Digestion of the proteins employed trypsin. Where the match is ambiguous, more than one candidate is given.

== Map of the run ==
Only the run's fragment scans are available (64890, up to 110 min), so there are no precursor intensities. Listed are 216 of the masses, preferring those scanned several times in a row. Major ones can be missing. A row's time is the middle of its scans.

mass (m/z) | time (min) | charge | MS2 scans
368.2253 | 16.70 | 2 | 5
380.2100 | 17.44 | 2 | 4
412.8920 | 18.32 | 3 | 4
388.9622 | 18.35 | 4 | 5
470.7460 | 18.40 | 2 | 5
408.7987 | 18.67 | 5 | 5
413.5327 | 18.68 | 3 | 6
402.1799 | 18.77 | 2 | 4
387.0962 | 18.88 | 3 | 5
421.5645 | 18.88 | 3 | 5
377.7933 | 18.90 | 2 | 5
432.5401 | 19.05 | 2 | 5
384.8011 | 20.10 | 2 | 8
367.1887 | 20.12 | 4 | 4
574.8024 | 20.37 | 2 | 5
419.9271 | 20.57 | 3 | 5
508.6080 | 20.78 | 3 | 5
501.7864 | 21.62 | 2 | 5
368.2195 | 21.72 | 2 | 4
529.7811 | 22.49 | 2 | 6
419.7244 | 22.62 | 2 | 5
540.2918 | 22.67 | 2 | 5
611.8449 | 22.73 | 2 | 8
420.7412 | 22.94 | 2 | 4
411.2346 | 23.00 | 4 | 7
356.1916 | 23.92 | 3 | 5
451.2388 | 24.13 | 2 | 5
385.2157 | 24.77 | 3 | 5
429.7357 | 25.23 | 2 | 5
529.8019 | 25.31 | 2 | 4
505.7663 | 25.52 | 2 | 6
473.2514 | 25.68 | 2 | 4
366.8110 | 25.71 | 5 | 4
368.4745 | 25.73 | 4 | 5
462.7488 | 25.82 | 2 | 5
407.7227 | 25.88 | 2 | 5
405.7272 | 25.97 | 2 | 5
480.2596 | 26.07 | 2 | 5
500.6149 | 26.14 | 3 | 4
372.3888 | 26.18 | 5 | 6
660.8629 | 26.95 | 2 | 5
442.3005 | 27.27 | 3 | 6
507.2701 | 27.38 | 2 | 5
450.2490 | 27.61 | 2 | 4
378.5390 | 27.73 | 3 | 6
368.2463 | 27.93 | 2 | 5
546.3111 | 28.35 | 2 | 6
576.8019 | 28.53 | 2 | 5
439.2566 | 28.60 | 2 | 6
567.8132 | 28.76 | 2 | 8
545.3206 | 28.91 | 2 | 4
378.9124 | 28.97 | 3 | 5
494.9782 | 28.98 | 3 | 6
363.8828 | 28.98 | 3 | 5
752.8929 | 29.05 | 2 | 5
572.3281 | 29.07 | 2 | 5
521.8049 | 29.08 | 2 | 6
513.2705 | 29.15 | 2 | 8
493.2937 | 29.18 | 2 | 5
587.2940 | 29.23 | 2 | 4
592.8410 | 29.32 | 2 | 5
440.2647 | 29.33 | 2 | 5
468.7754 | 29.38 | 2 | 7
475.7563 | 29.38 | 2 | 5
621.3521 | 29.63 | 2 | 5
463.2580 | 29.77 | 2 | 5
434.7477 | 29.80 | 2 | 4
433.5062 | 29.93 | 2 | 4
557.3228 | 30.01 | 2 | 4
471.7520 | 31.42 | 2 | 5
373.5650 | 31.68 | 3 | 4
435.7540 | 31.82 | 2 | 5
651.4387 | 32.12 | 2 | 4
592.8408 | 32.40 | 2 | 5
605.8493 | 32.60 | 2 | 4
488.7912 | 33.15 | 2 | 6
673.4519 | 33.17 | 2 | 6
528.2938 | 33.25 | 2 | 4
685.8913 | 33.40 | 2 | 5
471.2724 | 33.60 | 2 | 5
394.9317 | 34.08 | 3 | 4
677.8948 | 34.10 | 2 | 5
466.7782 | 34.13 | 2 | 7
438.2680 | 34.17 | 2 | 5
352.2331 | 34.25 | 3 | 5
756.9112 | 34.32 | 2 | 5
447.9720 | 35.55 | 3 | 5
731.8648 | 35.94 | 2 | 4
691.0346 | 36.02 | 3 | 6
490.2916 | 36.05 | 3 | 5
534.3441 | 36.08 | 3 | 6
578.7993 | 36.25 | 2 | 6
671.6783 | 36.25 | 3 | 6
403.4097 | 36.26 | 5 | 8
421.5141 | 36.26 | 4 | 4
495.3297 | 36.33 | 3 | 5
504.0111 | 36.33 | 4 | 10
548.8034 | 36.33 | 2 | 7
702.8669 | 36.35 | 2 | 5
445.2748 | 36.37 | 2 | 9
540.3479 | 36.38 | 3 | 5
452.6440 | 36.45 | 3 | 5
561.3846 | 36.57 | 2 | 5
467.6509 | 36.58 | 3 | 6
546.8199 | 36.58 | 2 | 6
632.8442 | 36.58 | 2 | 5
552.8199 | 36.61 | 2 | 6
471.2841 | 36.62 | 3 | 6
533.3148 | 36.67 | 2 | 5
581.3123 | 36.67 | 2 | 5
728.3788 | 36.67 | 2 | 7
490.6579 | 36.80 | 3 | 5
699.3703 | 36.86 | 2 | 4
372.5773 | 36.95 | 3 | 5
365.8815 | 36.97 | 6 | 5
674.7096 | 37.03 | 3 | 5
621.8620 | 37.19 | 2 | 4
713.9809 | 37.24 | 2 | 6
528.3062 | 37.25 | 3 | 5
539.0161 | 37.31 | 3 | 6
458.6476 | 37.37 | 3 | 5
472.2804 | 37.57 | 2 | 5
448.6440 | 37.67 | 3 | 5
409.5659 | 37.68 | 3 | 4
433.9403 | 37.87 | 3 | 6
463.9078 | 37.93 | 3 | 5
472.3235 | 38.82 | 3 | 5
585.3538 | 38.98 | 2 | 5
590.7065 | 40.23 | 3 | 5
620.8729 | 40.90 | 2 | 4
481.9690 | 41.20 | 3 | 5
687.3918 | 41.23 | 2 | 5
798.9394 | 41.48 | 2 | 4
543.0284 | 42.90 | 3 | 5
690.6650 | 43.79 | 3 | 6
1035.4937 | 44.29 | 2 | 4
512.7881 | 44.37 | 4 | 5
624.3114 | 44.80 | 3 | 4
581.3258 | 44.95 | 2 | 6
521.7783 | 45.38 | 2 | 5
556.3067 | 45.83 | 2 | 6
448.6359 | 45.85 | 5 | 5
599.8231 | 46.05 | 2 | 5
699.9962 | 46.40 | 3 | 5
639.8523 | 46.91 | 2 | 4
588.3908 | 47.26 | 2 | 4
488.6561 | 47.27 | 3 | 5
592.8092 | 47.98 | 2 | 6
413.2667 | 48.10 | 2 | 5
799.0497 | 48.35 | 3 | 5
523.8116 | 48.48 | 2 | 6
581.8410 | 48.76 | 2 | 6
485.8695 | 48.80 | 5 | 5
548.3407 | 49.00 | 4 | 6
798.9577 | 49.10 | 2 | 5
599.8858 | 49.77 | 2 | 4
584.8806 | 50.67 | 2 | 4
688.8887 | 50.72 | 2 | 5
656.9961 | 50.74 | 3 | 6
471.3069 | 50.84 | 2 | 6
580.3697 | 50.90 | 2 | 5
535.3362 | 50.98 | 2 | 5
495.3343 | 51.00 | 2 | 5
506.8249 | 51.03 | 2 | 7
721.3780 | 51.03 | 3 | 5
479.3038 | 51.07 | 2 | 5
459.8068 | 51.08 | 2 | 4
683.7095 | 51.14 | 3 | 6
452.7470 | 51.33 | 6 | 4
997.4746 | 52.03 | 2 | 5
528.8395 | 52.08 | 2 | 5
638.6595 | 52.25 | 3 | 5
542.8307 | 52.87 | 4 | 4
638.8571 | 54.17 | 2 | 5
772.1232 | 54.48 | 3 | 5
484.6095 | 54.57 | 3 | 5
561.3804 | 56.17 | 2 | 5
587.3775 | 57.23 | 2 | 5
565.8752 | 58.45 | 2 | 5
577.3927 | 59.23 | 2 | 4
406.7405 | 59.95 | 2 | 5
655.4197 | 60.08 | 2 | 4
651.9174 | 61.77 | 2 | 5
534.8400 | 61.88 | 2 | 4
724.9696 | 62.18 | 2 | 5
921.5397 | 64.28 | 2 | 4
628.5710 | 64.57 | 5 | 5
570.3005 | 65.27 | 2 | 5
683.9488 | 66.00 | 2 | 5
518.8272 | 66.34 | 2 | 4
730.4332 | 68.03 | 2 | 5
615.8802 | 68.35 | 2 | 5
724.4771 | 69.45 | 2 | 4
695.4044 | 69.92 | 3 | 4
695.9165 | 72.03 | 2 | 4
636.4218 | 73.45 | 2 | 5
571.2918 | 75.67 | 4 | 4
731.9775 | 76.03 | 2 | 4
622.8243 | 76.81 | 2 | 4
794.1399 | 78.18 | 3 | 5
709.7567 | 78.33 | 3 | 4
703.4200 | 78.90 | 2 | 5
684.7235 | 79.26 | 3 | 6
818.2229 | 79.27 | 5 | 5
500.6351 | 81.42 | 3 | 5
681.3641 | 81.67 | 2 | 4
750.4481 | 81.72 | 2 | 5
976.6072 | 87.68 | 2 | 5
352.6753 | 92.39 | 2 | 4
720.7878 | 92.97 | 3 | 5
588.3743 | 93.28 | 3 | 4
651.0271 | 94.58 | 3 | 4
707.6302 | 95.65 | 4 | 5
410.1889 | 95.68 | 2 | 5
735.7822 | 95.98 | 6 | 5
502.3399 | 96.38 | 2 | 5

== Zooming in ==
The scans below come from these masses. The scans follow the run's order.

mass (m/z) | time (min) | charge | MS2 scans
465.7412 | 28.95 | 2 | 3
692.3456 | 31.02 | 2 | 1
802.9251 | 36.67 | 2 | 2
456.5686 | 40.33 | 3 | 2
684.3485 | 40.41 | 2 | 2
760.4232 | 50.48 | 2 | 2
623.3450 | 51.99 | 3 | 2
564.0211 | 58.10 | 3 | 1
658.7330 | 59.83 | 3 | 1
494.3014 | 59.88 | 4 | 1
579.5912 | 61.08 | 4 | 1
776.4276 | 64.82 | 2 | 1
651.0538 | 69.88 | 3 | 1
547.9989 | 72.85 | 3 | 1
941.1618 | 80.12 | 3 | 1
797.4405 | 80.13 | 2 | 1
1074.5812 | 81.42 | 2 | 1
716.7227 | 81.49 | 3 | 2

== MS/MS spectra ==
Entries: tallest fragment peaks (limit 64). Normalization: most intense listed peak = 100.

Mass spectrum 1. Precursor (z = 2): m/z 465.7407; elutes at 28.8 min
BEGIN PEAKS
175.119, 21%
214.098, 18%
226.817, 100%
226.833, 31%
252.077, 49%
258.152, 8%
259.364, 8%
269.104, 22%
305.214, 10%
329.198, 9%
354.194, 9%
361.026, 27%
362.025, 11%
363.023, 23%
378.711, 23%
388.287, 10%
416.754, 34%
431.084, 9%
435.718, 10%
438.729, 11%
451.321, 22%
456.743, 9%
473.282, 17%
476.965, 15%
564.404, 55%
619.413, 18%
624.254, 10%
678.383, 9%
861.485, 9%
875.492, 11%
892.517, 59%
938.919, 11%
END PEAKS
Interpreted peaks: no ion series assigned
Shortlist: no confident match

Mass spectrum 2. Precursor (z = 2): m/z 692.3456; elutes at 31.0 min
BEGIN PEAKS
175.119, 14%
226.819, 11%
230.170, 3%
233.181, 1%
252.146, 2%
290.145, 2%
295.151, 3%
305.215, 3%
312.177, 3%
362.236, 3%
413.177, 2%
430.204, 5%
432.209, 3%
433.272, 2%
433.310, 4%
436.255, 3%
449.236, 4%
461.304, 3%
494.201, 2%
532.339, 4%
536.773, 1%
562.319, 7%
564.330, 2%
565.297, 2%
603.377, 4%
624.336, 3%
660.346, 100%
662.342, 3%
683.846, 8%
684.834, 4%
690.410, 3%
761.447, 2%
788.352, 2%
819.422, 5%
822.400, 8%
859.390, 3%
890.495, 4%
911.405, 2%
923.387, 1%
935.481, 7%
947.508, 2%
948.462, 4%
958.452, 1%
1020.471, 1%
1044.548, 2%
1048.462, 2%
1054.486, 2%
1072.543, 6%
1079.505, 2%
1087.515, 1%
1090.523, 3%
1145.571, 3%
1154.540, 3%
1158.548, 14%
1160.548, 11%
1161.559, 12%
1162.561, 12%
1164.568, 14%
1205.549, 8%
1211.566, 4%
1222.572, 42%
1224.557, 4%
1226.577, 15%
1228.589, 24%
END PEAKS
Interpreted peaks: [(175.119, "y(1)"), (290.145, "y(2)"), (305.215, "intact tag"), (362.236, "b(1)"), (430.204, "y(4)-CH4SO"), (433.310, "a(2)"), (461.304, "b(2)"), (494.201, "y(4)"), (532.339, "b(3)"), (603.377, "b(4)"), (660.346, "p-CH4SO(2+)"), (690.410, "b(5)"), (761.447, "b(6)"), (788.352, "y(8)-CH4SO"), (859.390, "y(9)-CH4SO"), (890.495, "b(7)"), (923.387, "y(9)"), (947.508, "b(8)"), (958.452, "y(10)-CH4SO"), (1145.571, "b(10)-CH4SO")]
Shortlist:
#1 [TMTpro]-GVAASAEGM[Oxidation]DR [high]
Another precursor seems to contribute: [TMTpro]-MEQELHHR [z=2] - y(2) 312.177, y(3) 449.236, y(4) 562.319, b(2) 565.297, y(6) 819.422, b(4) 822.400, b(5) 935.481, y(7) 948.462, b(6) 1072.543

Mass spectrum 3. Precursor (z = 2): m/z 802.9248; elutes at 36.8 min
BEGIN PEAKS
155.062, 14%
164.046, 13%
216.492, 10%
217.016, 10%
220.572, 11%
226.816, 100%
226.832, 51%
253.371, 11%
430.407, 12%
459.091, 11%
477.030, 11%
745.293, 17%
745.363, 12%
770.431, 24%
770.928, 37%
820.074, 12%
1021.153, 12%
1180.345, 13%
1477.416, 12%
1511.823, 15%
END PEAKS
Interpreted peaks: no ion series assigned
Shortlist: none found

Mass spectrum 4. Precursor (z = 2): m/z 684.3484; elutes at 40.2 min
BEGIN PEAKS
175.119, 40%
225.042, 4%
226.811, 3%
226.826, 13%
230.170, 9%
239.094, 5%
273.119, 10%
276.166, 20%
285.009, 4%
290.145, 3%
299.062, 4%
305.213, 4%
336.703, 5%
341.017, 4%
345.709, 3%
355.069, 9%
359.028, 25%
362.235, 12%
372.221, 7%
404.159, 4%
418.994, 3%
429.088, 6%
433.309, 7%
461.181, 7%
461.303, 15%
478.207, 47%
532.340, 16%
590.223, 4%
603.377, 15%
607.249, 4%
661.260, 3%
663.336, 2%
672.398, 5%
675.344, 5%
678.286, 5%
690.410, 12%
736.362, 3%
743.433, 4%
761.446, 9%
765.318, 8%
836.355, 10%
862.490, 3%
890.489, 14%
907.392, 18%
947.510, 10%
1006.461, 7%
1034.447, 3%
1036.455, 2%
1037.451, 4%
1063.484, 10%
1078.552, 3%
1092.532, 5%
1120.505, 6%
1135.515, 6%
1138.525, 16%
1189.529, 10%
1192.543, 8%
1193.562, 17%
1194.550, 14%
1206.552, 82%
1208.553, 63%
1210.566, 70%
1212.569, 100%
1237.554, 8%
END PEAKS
Relative to scan 2, this peptide measures about 15.99 Da lighter. Recurring here: scan 2's b(3), b(4), b(5), b(6), b(7), b(8), y(1) and y(2). Moved by the same mass: that scan's y(4) to 478.207, y(9) to 907.392.
Interpreted peaks: [(175.119, "y(1)"), (273.119, "y(2)-NH3"), (290.145, "y(2)"), (305.213, "intact tag"), (362.235, "b(1)"), (404.159, "y(3)-NH3"), (433.309, "a(2)"), (461.181, "y(4)-NH3"), (461.303, "b(2)"), (478.207, "y(4)"), (532.340, "b(3)"), (590.223, "y(5)-NH3"), (603.377, "b(4)"), (607.249, "y(5)"), (661.260, "y(6)-NH3"), (672.398, "b(5)-H2O"), (675.344, "p-H2O(2+)"), (678.286, "y(6)"), (690.410, "b(5)"), (743.433, "b(6)-H2O"), (761.446, "b(6)"), (765.318, "y(7)"), (836.355, "y(8)"), (862.490, "a(7)"), (890.489, "b(7)"), (907.392, "y(9)"), (947.510, "b(8)"), (1006.461, "y(10)"), (1078.552, "b(9)")]
Shortlist:
#1 [TMTpro]-GVAASAEGMDR [very high]

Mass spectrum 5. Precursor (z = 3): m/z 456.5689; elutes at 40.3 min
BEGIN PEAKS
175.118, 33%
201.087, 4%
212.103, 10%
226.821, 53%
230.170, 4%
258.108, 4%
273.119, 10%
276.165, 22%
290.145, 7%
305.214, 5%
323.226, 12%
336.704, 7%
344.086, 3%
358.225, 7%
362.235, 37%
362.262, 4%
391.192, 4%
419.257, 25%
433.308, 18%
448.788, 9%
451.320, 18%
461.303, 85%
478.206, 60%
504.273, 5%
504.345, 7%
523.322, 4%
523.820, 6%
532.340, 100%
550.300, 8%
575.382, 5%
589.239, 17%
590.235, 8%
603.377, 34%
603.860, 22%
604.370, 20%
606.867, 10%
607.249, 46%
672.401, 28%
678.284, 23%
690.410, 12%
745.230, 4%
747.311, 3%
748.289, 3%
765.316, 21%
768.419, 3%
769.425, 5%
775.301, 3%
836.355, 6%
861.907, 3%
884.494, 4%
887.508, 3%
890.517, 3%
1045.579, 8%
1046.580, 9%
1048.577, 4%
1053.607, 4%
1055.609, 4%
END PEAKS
The same neutral mass as scan 4, in a different charge state and at about the same time. The peaks in common include scan 4's b(5), y(1), y(2), y(4), y(5), y(6), y(7) and y(8).
Interpreted peaks: [(175.118, "y(1)"), (201.087, "int. AE"), (258.108, "int. AEG"), (273.119, "y(2)-NH3"), (290.145, "y(2)"), (305.214, "intact tag"), (362.235, "b(1)"), (433.308, "a(2)"), (461.303, "b(2)"), (478.206, "y(4)"), (504.345, "a(3)"), (532.340, "b(3)"), (575.382, "a(4)"), (589.239, "y(5)-H2O"), (603.377, "b(4)"), (607.249, "y(5)"), (672.401, "b(5)-H2O"), (678.284, "y(6)"), (690.410, "b(5)"), (747.311, "y(7)-H2O"), (748.289, "y(7)-NH3"), (765.316, "y(7)"), (836.355, "y(8)")]
Shortlist:
#1 [TMTpro]-GVAASAEGMDR [very high]

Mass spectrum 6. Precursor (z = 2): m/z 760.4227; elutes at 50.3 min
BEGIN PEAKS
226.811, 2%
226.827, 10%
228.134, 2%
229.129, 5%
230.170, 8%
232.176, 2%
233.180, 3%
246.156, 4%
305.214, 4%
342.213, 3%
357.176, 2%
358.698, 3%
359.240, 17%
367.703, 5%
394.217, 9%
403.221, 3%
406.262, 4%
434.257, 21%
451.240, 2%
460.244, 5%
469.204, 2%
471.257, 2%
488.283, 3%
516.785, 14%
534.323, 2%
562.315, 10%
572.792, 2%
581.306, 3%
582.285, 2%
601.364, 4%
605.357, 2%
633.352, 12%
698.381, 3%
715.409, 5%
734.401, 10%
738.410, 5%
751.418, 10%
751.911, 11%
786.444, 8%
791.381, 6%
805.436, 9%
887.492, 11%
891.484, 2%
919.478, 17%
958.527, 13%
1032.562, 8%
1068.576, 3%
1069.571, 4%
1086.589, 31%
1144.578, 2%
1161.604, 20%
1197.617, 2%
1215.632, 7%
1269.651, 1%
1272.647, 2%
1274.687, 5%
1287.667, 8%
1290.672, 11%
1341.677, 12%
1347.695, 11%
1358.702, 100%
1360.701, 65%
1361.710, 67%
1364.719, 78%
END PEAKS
Interpreted peaks: [(229.129, "y(2)-NH3"), (246.156, "y(2)"), (305.214, "intact tag"), (342.213, "y(3)-NH3"), (357.176, "int. NLE"), (359.240, "y(3)"), (406.262, "a(1)"), (434.257, "b(1)"), (471.257, "y(4)-NH3"), (488.283, "y(4)"), (534.323, "a(2)"), (562.315, "b(2)"), (601.364, "y(5)"), (605.357, "a(3)"), (633.352, "b(3)"), (698.381, "y(6)-NH3"), (715.409, "y(6)"), (734.401, "b(4)"), (751.418, "p-H2O(2+)"), (751.911, "p-NH3(2+)"), (786.444, "y(7)"), (805.436, "b(5)"), (887.492, "y(8)"), (891.484, "a(6)"), (919.478, "b(6)"), (958.527, "y(9)"), (1032.562, "b(7)"), (1068.576, "y(10)-H2O"), (1069.571, "y(10)-NH3"), (1086.589, "y(10)"), (1144.578, "b(8)-NH3"), (1161.604, "b(8)"), (1274.687, "b(9)")]
Shortlist:
#1 [TMTpro]-EQATANLEIAR [very high]

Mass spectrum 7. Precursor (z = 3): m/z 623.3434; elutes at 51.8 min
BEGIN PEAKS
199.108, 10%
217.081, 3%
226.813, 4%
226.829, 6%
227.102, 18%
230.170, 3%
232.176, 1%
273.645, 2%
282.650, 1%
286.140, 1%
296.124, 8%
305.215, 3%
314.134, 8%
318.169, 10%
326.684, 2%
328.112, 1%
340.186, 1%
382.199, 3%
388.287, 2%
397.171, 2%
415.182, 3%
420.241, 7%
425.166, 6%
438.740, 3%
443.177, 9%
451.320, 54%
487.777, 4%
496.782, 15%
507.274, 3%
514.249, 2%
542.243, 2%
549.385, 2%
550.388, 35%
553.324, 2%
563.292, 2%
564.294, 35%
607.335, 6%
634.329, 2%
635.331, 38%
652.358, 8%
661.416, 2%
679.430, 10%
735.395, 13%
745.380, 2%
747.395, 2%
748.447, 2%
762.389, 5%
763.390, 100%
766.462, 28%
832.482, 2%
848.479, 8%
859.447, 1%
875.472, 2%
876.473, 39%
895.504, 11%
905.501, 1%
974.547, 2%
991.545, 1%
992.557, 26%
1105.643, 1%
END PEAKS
Interpreted peaks: [(199.108, "int. PE-CO"), (217.081, "int. ES"), (227.102, "int. PE"), (296.124, "int. PES-H2O"), (305.215, "intact tag"), (314.134, "int. PES"), (340.186, "int. LPE"), (420.241, "b(1)"), (443.177, "int. PESE"), (451.320, "y(1)"), (487.777, "y(6)-H2O(2+)"), (496.782, "y(6)(2+)"), (507.274, "b(2)"), (542.243, "int. PESEV"), (550.388, "y(2)"), (553.324, "y(7)(2+)"), (564.294, "b(3)"), (607.335, "a(4)"), (635.331, "b(4)"), (661.416, "y(3)-H2O"), (679.430, "y(3)"), (735.395, "a(5)"), (745.380, "b(5)-H2O"), (748.447, "y(4)-H2O"), (763.390, "b(5)"), (766.462, "y(4)"), (848.479, "a(6)"), (859.447, "b(6)-NH3"), (876.473, "b(6)"), (895.504, "y(5)"), (974.547, "y(6)-H2O"), (992.557, "y(6)"), (1105.643, "y(7)")]
Shortlist:
#1 [TMTpro]-DSGAQLPESEVK[TMTpro] [very high]

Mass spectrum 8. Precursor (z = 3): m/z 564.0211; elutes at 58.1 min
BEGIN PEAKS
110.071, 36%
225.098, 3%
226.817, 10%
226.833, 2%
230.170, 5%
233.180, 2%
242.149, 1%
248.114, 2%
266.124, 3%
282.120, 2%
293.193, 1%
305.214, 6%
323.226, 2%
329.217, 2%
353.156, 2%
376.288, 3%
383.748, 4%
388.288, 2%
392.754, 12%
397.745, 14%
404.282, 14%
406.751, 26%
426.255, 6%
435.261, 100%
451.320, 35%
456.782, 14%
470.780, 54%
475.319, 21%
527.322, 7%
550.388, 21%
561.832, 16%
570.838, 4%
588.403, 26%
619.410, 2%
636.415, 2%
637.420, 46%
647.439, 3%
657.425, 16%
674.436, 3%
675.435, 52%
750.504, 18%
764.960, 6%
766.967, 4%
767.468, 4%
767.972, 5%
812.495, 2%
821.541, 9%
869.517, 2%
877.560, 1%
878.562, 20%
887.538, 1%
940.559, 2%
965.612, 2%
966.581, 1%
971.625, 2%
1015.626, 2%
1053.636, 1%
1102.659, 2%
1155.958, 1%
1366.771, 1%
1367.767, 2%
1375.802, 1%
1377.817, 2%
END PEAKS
Interpreted peaks: [(110.071, "H immonium"), (225.098, "int. SH"), (242.149, "int. GAL"), (266.124, "int. HGA"), (282.120, "int. SHG"), (305.214, "intact tag"), (353.156, "int. SHGA"), (376.288, "a(1)"), (397.745, "b(5)-H2O(2+)"), (404.282, "b(1)"), (406.751, "b(5)(2+)"), (426.255, "b(6)-H2O(2+)"), (435.261, "b(6)(2+)"), (451.320, "y(1)"), (470.780, "b(7)(2+)"), (475.319, "b(2)"), (527.322, "b(8)(2+)"), (550.388, "y(2)"), (561.832, "b(9)-H2O(2+)"), (570.838, "b(9)(2+)"), (588.403, "b(3)"), (619.410, "y(3)-H2O"), (637.420, "y(3)"), (647.439, "a(4)"), (657.425, "b(4)-H2O"), (675.435, "b(4)"), (750.504, "y(4)"), (812.495, "b(5)"), (821.541, "y(5)"), (869.517, "b(6)"), (878.562, "y(6)"), (940.559, "b(7)"), (1015.626, "y(7)"), (1053.636, "b(8)"), (1102.659, "y(8)")]
Shortlist:
#1 [TMTpro]-VAISHGALSVK[TMTpro] [very high]

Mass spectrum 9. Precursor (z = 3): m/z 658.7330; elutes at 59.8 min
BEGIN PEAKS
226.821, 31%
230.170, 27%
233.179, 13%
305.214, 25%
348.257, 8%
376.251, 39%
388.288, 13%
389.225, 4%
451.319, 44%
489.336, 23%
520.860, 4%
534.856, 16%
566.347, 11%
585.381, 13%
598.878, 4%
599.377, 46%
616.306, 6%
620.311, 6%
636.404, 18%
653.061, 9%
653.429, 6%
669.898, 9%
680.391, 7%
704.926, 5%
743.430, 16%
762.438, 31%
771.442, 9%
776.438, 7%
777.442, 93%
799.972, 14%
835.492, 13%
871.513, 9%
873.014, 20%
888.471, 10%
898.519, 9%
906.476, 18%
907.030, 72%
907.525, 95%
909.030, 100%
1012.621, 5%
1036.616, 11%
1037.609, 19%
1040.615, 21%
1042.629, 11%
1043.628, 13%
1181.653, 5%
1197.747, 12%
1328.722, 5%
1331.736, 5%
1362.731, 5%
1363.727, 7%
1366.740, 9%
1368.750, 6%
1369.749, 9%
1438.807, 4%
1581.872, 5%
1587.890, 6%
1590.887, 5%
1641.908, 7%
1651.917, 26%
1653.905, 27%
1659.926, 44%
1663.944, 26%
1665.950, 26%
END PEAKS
Interpreted peaks: [(305.214, "intact tag"), (348.257, "a(1)"), (376.251, "b(1)"), (389.225, "y(4)(2+)"), (451.319, "y(1)"), (489.336, "b(2)"), (534.856, "b(4)(2+)"), (566.347, "y(2)"), (599.377, "b(5)(2+)"), (636.404, "b(3)"), (653.061, "p-NH3(3+)"), (669.898, "y(6)(2+)"), (680.391, "y(3)"), (704.926, "b(7)(2+)"), (743.430, "y(7)(2+)"), (762.438, "b(8)(2+)"), (777.442, "y(4)"), (799.972, "y(8)(2+)"), (888.471, "y(5)-H2O"), (906.476, "y(5)"), (1197.747, "b(5)")]
Shortlist:
#1 [TMTpro]-ALFK[TMTpro]EPNDK[TMTpro] [very high]

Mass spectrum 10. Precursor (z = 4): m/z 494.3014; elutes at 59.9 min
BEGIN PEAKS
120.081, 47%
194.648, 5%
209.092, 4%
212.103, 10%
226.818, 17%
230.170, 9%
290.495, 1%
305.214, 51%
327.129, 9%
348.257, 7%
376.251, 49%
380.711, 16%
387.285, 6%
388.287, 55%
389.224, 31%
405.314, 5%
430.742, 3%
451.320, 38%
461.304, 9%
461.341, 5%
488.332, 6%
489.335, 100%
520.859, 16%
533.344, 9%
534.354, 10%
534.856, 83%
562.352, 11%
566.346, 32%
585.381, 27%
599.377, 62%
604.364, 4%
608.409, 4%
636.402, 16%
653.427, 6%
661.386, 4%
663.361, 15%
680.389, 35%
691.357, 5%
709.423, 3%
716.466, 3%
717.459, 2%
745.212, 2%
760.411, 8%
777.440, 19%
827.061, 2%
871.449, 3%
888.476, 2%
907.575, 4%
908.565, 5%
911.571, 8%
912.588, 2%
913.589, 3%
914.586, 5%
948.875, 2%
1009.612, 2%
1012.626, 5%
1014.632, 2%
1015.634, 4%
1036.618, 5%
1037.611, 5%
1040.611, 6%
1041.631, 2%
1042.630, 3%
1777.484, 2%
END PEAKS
The same neutral mass as scan 9, at another charge and at about the same time. Shared peaks include that scan's b(3), b(4)(2+), b(5)(2+), y(1), y(2), y(3), y(4) and y(4)(2+).
Interpreted peaks: [(120.081, "F immonium"), (212.103, "int. PN"), (305.214, "intact tag"), (327.129, "int. PND"), (348.257, "a(1)"), (376.251, "b(1)"), (380.711, "y(4)-NH3(2+)"), (389.224, "y(4)(2+)"), (451.320, "y(1)"), (461.341, "a(2)"), (489.335, "b(2)"), (534.354, "int. K[TMTpro]E-CO"), (534.856, "b(4)(2+)"), (562.352, "int. K[TMTpro]E"), (566.346, "y(2)"), (599.377, "b(5)(2+)"), (608.409, "a(3)"), (636.402, "b(3)"), (661.386, "y(6)-NH3(2+)"), (663.361, "y(3)-NH3"), (680.389, "y(3)"), (709.423, "int. FK[TMTpro]E"), (760.411, "y(4)-NH3"), (777.440, "y(4)"), (888.476, "y(5)-H2O")]
Shortlist:
#1 [TMTpro]-ALFK[TMTpro]EPNDK[TMTpro] [very high]

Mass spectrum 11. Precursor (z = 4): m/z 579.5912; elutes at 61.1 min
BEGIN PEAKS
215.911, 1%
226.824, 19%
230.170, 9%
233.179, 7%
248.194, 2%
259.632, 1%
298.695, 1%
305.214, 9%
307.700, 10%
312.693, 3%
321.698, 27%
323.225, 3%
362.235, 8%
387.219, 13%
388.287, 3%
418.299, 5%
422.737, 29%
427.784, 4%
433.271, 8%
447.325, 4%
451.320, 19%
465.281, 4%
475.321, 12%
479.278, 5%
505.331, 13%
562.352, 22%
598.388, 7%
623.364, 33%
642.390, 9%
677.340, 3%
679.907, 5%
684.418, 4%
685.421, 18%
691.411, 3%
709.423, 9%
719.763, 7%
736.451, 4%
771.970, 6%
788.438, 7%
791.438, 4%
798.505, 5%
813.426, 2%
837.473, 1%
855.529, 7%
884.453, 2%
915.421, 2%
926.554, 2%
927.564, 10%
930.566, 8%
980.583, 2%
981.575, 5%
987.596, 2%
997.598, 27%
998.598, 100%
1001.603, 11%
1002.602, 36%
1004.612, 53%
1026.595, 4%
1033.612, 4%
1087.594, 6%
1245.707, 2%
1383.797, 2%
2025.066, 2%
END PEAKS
Interpreted peaks: [(305.214, "intact tag"), (312.693, "b(3)-H2O(2+)"), (321.698, "b(3)(2+)"), (387.219, "b(4)(2+)"), (418.299, "b(1)"), (422.737, "b(5)(2+)"), (451.320, "y(1)"), (479.278, "b(6)(2+)"), (505.331, "b(2)"), (623.364, "y(8)(2+)"), (642.390, "b(3)"), (679.907, "y(9)(2+)"), (771.970, "y(11)(2+)"), (1002.602, "y(6)-H2O")]
Shortlist:
#1 [TMTpro]-ISHMALLPQGQVERK[TMTpro] [very high]

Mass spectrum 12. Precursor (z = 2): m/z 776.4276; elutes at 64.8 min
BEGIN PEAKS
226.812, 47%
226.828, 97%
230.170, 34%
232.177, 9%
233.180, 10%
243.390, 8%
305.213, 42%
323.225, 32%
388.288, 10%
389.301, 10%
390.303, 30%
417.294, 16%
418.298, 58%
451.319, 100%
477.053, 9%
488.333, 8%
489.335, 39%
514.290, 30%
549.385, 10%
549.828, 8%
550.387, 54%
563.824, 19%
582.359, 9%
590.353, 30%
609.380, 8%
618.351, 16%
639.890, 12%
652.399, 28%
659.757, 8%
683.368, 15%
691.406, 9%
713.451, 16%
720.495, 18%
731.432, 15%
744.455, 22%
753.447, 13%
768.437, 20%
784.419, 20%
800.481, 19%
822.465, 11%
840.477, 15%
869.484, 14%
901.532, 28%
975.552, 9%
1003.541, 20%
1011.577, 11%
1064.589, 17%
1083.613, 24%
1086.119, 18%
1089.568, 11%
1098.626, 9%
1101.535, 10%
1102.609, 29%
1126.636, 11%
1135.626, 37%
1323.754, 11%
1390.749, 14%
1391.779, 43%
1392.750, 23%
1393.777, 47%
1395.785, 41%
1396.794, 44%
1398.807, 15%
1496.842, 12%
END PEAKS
Interpreted peaks: [(305.213, "intact tag"), (451.319, "y(1)"), (582.359, "y(2)"), (683.368, "b(4)"), (768.437, "y(3)"), (784.419, "b(5)"), (869.484, "y(4)"), (1089.568, "y(6)"), (1101.535, "b(7)")]
Shortlist:
#1 [TMTpro]-SAGYTWMK[TMTpro] [high]
Another precursor seems to contribute: [TMTpro]-IAYTSYVK[TMTpro] [z=2] - b(2) 489.335, y(2) 550.387, b(3) 652.399, y(3) 713.451, b(4) 753.447, y(4) 800.481, b(5) 840.477, y(5) 901.532, b(6) 1003.541, y(6) 1064.589, b(7) 1102.609, y(7) 1135.626

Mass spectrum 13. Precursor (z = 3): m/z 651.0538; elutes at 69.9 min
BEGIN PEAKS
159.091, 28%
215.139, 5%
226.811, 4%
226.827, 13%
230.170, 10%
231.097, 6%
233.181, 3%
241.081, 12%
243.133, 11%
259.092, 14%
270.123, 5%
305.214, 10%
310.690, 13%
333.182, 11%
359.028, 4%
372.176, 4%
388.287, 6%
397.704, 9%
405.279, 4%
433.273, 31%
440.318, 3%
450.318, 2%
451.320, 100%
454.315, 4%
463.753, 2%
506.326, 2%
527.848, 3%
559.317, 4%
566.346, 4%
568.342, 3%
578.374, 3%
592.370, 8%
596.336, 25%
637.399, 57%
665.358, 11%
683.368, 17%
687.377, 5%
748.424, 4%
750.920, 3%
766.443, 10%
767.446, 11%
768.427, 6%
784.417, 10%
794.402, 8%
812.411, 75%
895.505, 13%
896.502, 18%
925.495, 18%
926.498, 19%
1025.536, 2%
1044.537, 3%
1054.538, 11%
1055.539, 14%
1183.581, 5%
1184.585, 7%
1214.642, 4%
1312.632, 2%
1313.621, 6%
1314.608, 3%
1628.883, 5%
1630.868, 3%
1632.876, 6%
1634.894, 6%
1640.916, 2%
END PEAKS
Interpreted peaks: [(305.214, "intact tag"), (451.320, "y(1)"), (454.315, "b(3)(2+)"), (527.848, "b(4)(2+)"), (566.346, "y(2)"), (592.370, "b(5)(2+)"), (750.920, "b(8)(2+)"), (768.427, "y(4)"), (1044.537, "y(6)"), (1214.642, "y(8)")]
Shortlist:
#1 [TMTpro]-K[TMTpro]GLFEMADK[TMTpro] [very high]
Another precursor seems to contribute: [TMTpro]-QYSELEEEWK[TMTpro] [z=3] - b(2) 596.336, y(2) 637.399, b(3) 683.368, y(3) 766.443, b(4) 812.411, b(5) 925.495, b(6) 1054.538, b(7) 1183.581

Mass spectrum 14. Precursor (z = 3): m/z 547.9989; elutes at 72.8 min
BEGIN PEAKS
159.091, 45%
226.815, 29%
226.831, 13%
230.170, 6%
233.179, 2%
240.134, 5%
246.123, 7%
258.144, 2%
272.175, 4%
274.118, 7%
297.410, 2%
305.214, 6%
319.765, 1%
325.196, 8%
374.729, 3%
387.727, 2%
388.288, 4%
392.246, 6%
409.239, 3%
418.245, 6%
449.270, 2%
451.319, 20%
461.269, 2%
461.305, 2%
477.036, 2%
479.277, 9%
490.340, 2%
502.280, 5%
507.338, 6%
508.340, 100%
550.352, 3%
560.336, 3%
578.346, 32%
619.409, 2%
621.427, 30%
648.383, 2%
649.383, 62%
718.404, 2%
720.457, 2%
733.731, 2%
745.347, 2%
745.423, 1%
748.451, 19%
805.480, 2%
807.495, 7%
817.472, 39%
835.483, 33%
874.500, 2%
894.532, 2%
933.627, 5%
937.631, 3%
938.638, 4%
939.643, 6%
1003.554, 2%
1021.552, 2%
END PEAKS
Interpreted peaks: [(159.091, "W immonium"), (240.134, "int. SVA-H2O"), (246.123, "int. SW-CO"), (258.144, "int. SVA"), (274.118, "int. SW"), (305.214, "intact tag"), (392.246, "b(1)"), (451.319, "y(1)"), (461.269, "b(2)-H2O"), (479.277, "b(2)"), (508.340, "y(2)"), (550.352, "a(3)"), (560.336, "b(3)-H2O"), (578.346, "b(3)"), (621.427, "y(3)"), (649.383, "b(4)"), (720.457, "a(5)"), (748.451, "b(5)"), (807.495, "y(4)"), (817.472, "b(6)-H2O"), (835.483, "b(6)"), (894.532, "y(5)"), (1003.554, "b(7)-H2O"), (1021.552, "b(7)")]
Shortlist:
#1 [TMTpro]-SSVAVSWIGK[TMTpro] [very high]

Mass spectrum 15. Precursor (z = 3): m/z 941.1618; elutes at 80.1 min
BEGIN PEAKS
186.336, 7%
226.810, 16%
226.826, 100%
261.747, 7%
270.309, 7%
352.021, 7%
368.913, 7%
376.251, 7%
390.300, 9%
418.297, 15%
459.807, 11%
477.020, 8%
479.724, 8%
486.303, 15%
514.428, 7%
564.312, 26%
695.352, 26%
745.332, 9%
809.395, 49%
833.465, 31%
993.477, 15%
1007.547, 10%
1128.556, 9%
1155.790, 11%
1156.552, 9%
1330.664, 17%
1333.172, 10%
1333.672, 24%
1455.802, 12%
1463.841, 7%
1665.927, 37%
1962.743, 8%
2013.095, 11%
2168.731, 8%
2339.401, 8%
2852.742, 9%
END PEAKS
Interpreted peaks: [(376.251, "b(1)"), (459.807, "y(5)(2+)"), (486.303, "y(4)"), (564.312, "b(3)"), (695.352, "b(4)"), (809.395, "b(5)"), (833.465, "y(11)(2+)"), (993.477, "b(7)"), (1156.552, "b(8)"), (1455.802, "y(9)"), (1665.927, "y(11)")]
Shortlist:
#1 [TMTpro]-AGMMNPSYPLNYMEK[TMTpro]PLTR [very high]

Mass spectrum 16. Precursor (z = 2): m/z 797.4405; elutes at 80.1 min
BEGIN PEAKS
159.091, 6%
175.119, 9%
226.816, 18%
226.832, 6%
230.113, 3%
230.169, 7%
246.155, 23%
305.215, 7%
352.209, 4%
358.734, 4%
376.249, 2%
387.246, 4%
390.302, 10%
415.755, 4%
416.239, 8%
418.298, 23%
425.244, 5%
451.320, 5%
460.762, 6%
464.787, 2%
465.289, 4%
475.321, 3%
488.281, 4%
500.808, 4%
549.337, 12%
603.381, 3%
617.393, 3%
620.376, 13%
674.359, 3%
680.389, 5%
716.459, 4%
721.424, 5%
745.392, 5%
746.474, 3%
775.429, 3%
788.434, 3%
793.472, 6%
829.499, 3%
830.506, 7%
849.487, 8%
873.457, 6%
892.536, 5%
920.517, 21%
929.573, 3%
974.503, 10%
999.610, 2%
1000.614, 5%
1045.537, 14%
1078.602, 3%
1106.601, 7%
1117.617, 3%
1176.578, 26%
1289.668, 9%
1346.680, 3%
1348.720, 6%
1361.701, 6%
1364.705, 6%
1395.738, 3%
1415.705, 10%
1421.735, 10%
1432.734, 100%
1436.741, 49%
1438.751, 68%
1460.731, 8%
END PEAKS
Interpreted peaks: [(159.091, "W immonium"), (175.119, "y(1)"), (246.155, "y(2)"), (305.215, "intact tag"), (390.302, "a(1)"), (418.298, "b(1)"), (488.281, "y(4)"), (549.337, "b(2)"), (620.376, "b(3)"), (674.359, "y(5)"), (721.424, "b(4)"), (745.392, "y(6)"), (788.434, "p-H2O(2+)"), (849.487, "b(5)"), (873.457, "y(7)"), (920.517, "b(6)"), (974.503, "y(8)"), (1045.537, "y(9)"), (1078.602, "a(7)"), (1106.601, "b(7)"), (1176.578, "y(10)"), (1348.720, "b(9)")]
Shortlist:
#1 [TMTpro]-LMATQAWLEAR [very high]

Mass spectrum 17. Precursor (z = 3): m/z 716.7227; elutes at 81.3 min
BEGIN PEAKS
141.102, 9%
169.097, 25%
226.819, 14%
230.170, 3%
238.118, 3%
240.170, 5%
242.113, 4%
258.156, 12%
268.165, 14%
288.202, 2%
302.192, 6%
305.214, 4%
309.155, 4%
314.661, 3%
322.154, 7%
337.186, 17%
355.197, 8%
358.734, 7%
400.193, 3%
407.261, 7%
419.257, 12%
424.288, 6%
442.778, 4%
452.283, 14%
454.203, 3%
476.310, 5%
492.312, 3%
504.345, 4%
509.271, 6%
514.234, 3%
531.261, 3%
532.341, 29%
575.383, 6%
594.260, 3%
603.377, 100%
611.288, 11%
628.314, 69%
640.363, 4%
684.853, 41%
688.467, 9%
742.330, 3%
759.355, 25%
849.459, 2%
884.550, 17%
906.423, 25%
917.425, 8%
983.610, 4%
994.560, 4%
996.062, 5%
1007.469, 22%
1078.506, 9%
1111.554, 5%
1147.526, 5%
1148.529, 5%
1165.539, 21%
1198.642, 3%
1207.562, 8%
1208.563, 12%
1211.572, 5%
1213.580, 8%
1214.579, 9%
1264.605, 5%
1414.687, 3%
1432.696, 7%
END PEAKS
Interpreted peaks: [(141.102, "int. PA-CO"), (169.097, "int. PA"), (268.165, "int. PAV"), (305.214, "intact tag"), (314.661, "y(5)(2+)"), (355.197, "int. PAVS"), (400.193, "y(3)-NH3"), (419.257, "b(1)"), (454.203, "int. PNNQ"), (504.345, "a(2)"), (514.234, "y(4)-NH3"), (531.261, "y(4)"), (532.341, "b(2)"), (575.383, "a(3)"), (603.377, "b(3)"), (611.288, "y(5)-NH3"), (628.314, "y(5)"), (742.330, "y(6)-NH3"), (759.355, "y(6)"), (884.550, "b(6)"), (906.423, "y(7)"), (983.610, "b(7)"), (1007.469, "y(8)"), (1078.506, "y(9)"), (1147.526, "y(10)-H2O"), (1148.529, "y(10)-H2O 13C"), (1165.539, "y(10)"), (1264.605, "y(11)"), (1414.687, "y(13)-H2O"), (1432.696, "y(13)")]
Shortlist:
#1 [TMTpro]-NLAIPAVSATFMPNNQR [very high]

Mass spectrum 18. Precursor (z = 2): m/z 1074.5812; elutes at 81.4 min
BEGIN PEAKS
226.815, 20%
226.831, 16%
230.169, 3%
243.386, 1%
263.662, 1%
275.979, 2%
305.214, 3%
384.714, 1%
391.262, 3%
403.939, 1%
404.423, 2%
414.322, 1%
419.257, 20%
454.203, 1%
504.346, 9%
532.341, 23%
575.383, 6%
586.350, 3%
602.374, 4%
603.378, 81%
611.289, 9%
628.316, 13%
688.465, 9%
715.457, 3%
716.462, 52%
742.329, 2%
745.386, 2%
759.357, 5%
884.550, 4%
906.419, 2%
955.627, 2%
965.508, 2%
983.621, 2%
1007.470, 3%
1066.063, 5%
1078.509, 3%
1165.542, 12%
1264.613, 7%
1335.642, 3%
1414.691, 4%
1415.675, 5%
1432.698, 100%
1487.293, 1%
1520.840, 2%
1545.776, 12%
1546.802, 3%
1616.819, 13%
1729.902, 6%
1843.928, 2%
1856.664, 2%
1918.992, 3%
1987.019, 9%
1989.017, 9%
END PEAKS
The same neutral mass as scan 17, in a different charge state and at about the same time. Shared peaks include scan 17's y(5), y(6), y(7), y(8), y(9), y(10), y(11) and y(13).
Interpreted peaks: [(305.214, "intact tag"), (391.262, "a(1)"), (419.257, "b(1)"), (454.203, "int. PNNQ"), (504.346, "a(2)"), (532.341, "b(2)"), (575.383, "a(3)"), (586.350, "b(3)-NH3"), (603.378, "b(3)"), (611.289, "y(5)-NH3"), (628.316, "y(5)"), (688.465, "a(4)"), (716.462, "b(4)"), (742.329, "y(6)-NH3"), (759.357, "y(6)"), (884.550, "b(6)"), (906.419, "y(7)"), (955.627, "a(7)"), (983.621, "b(7)"), (1007.470, "y(8)"), (1066.063, "p-NH3(2+)"), (1078.509, "y(9)"), (1165.542, "y(10)"), (1264.613, "y(11)"), (1335.642, "y(12)"), (1414.691, "y(13)-H2O"), (1415.675, "y(13)-NH3"), (1432.698, "y(13)"), (1520.840, "b(12)"), (1545.776, "y(14)"), (1616.819, "y(15)"), (1729.902, "y(16)")]
Shortlist:
#1 [TMTpro]-NLAIPAVSATFMPNNQR [very high]

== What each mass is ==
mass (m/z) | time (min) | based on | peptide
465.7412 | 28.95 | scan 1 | not assigned
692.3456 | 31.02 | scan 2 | [TMTpro]-GVAASAEGM[Oxidation]DR
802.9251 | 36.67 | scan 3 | not assigned
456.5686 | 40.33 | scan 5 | [TMTpro]-GVAASAEGMDR
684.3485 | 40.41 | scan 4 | [TMTpro]-GVAASAEGMDR
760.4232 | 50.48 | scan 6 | [TMTpro]-EQATANLEIAR
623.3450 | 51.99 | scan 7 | [TMTpro]-DSGAQLPESEVK[TMTpro]
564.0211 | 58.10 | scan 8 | [TMTpro]-VAISHGALSVK[TMTpro]
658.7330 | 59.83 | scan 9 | [TMTpro]-ALFK[TMTpro]EPNDK[TMTpro]
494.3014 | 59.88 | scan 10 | [TMTpro]-ALFK[TMTpro]EPNDK[TMTpro]
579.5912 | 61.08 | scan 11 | [TMTpro]-ISHMALLPQGQVERK[TMTpro]
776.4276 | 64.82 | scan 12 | [TMTpro]-SAGYTWMK[TMTpro]
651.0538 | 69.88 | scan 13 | [TMTpro]-K[TMTpro]GLFEMADK[TMTpro]
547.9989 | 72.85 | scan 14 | [TMTpro]-SSVAVSWIGK[TMTpro]
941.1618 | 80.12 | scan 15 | [TMTpro]-AGMMNPSYPLNYMEK[TMTpro]PLTR
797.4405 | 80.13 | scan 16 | [TMTpro]-LMATQAWLEAR
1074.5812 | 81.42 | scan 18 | [TMTpro]-NLAIPAVSATFMPNNQR
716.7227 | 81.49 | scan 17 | [TMTpro]-NLAIPAVSATFMPNNQR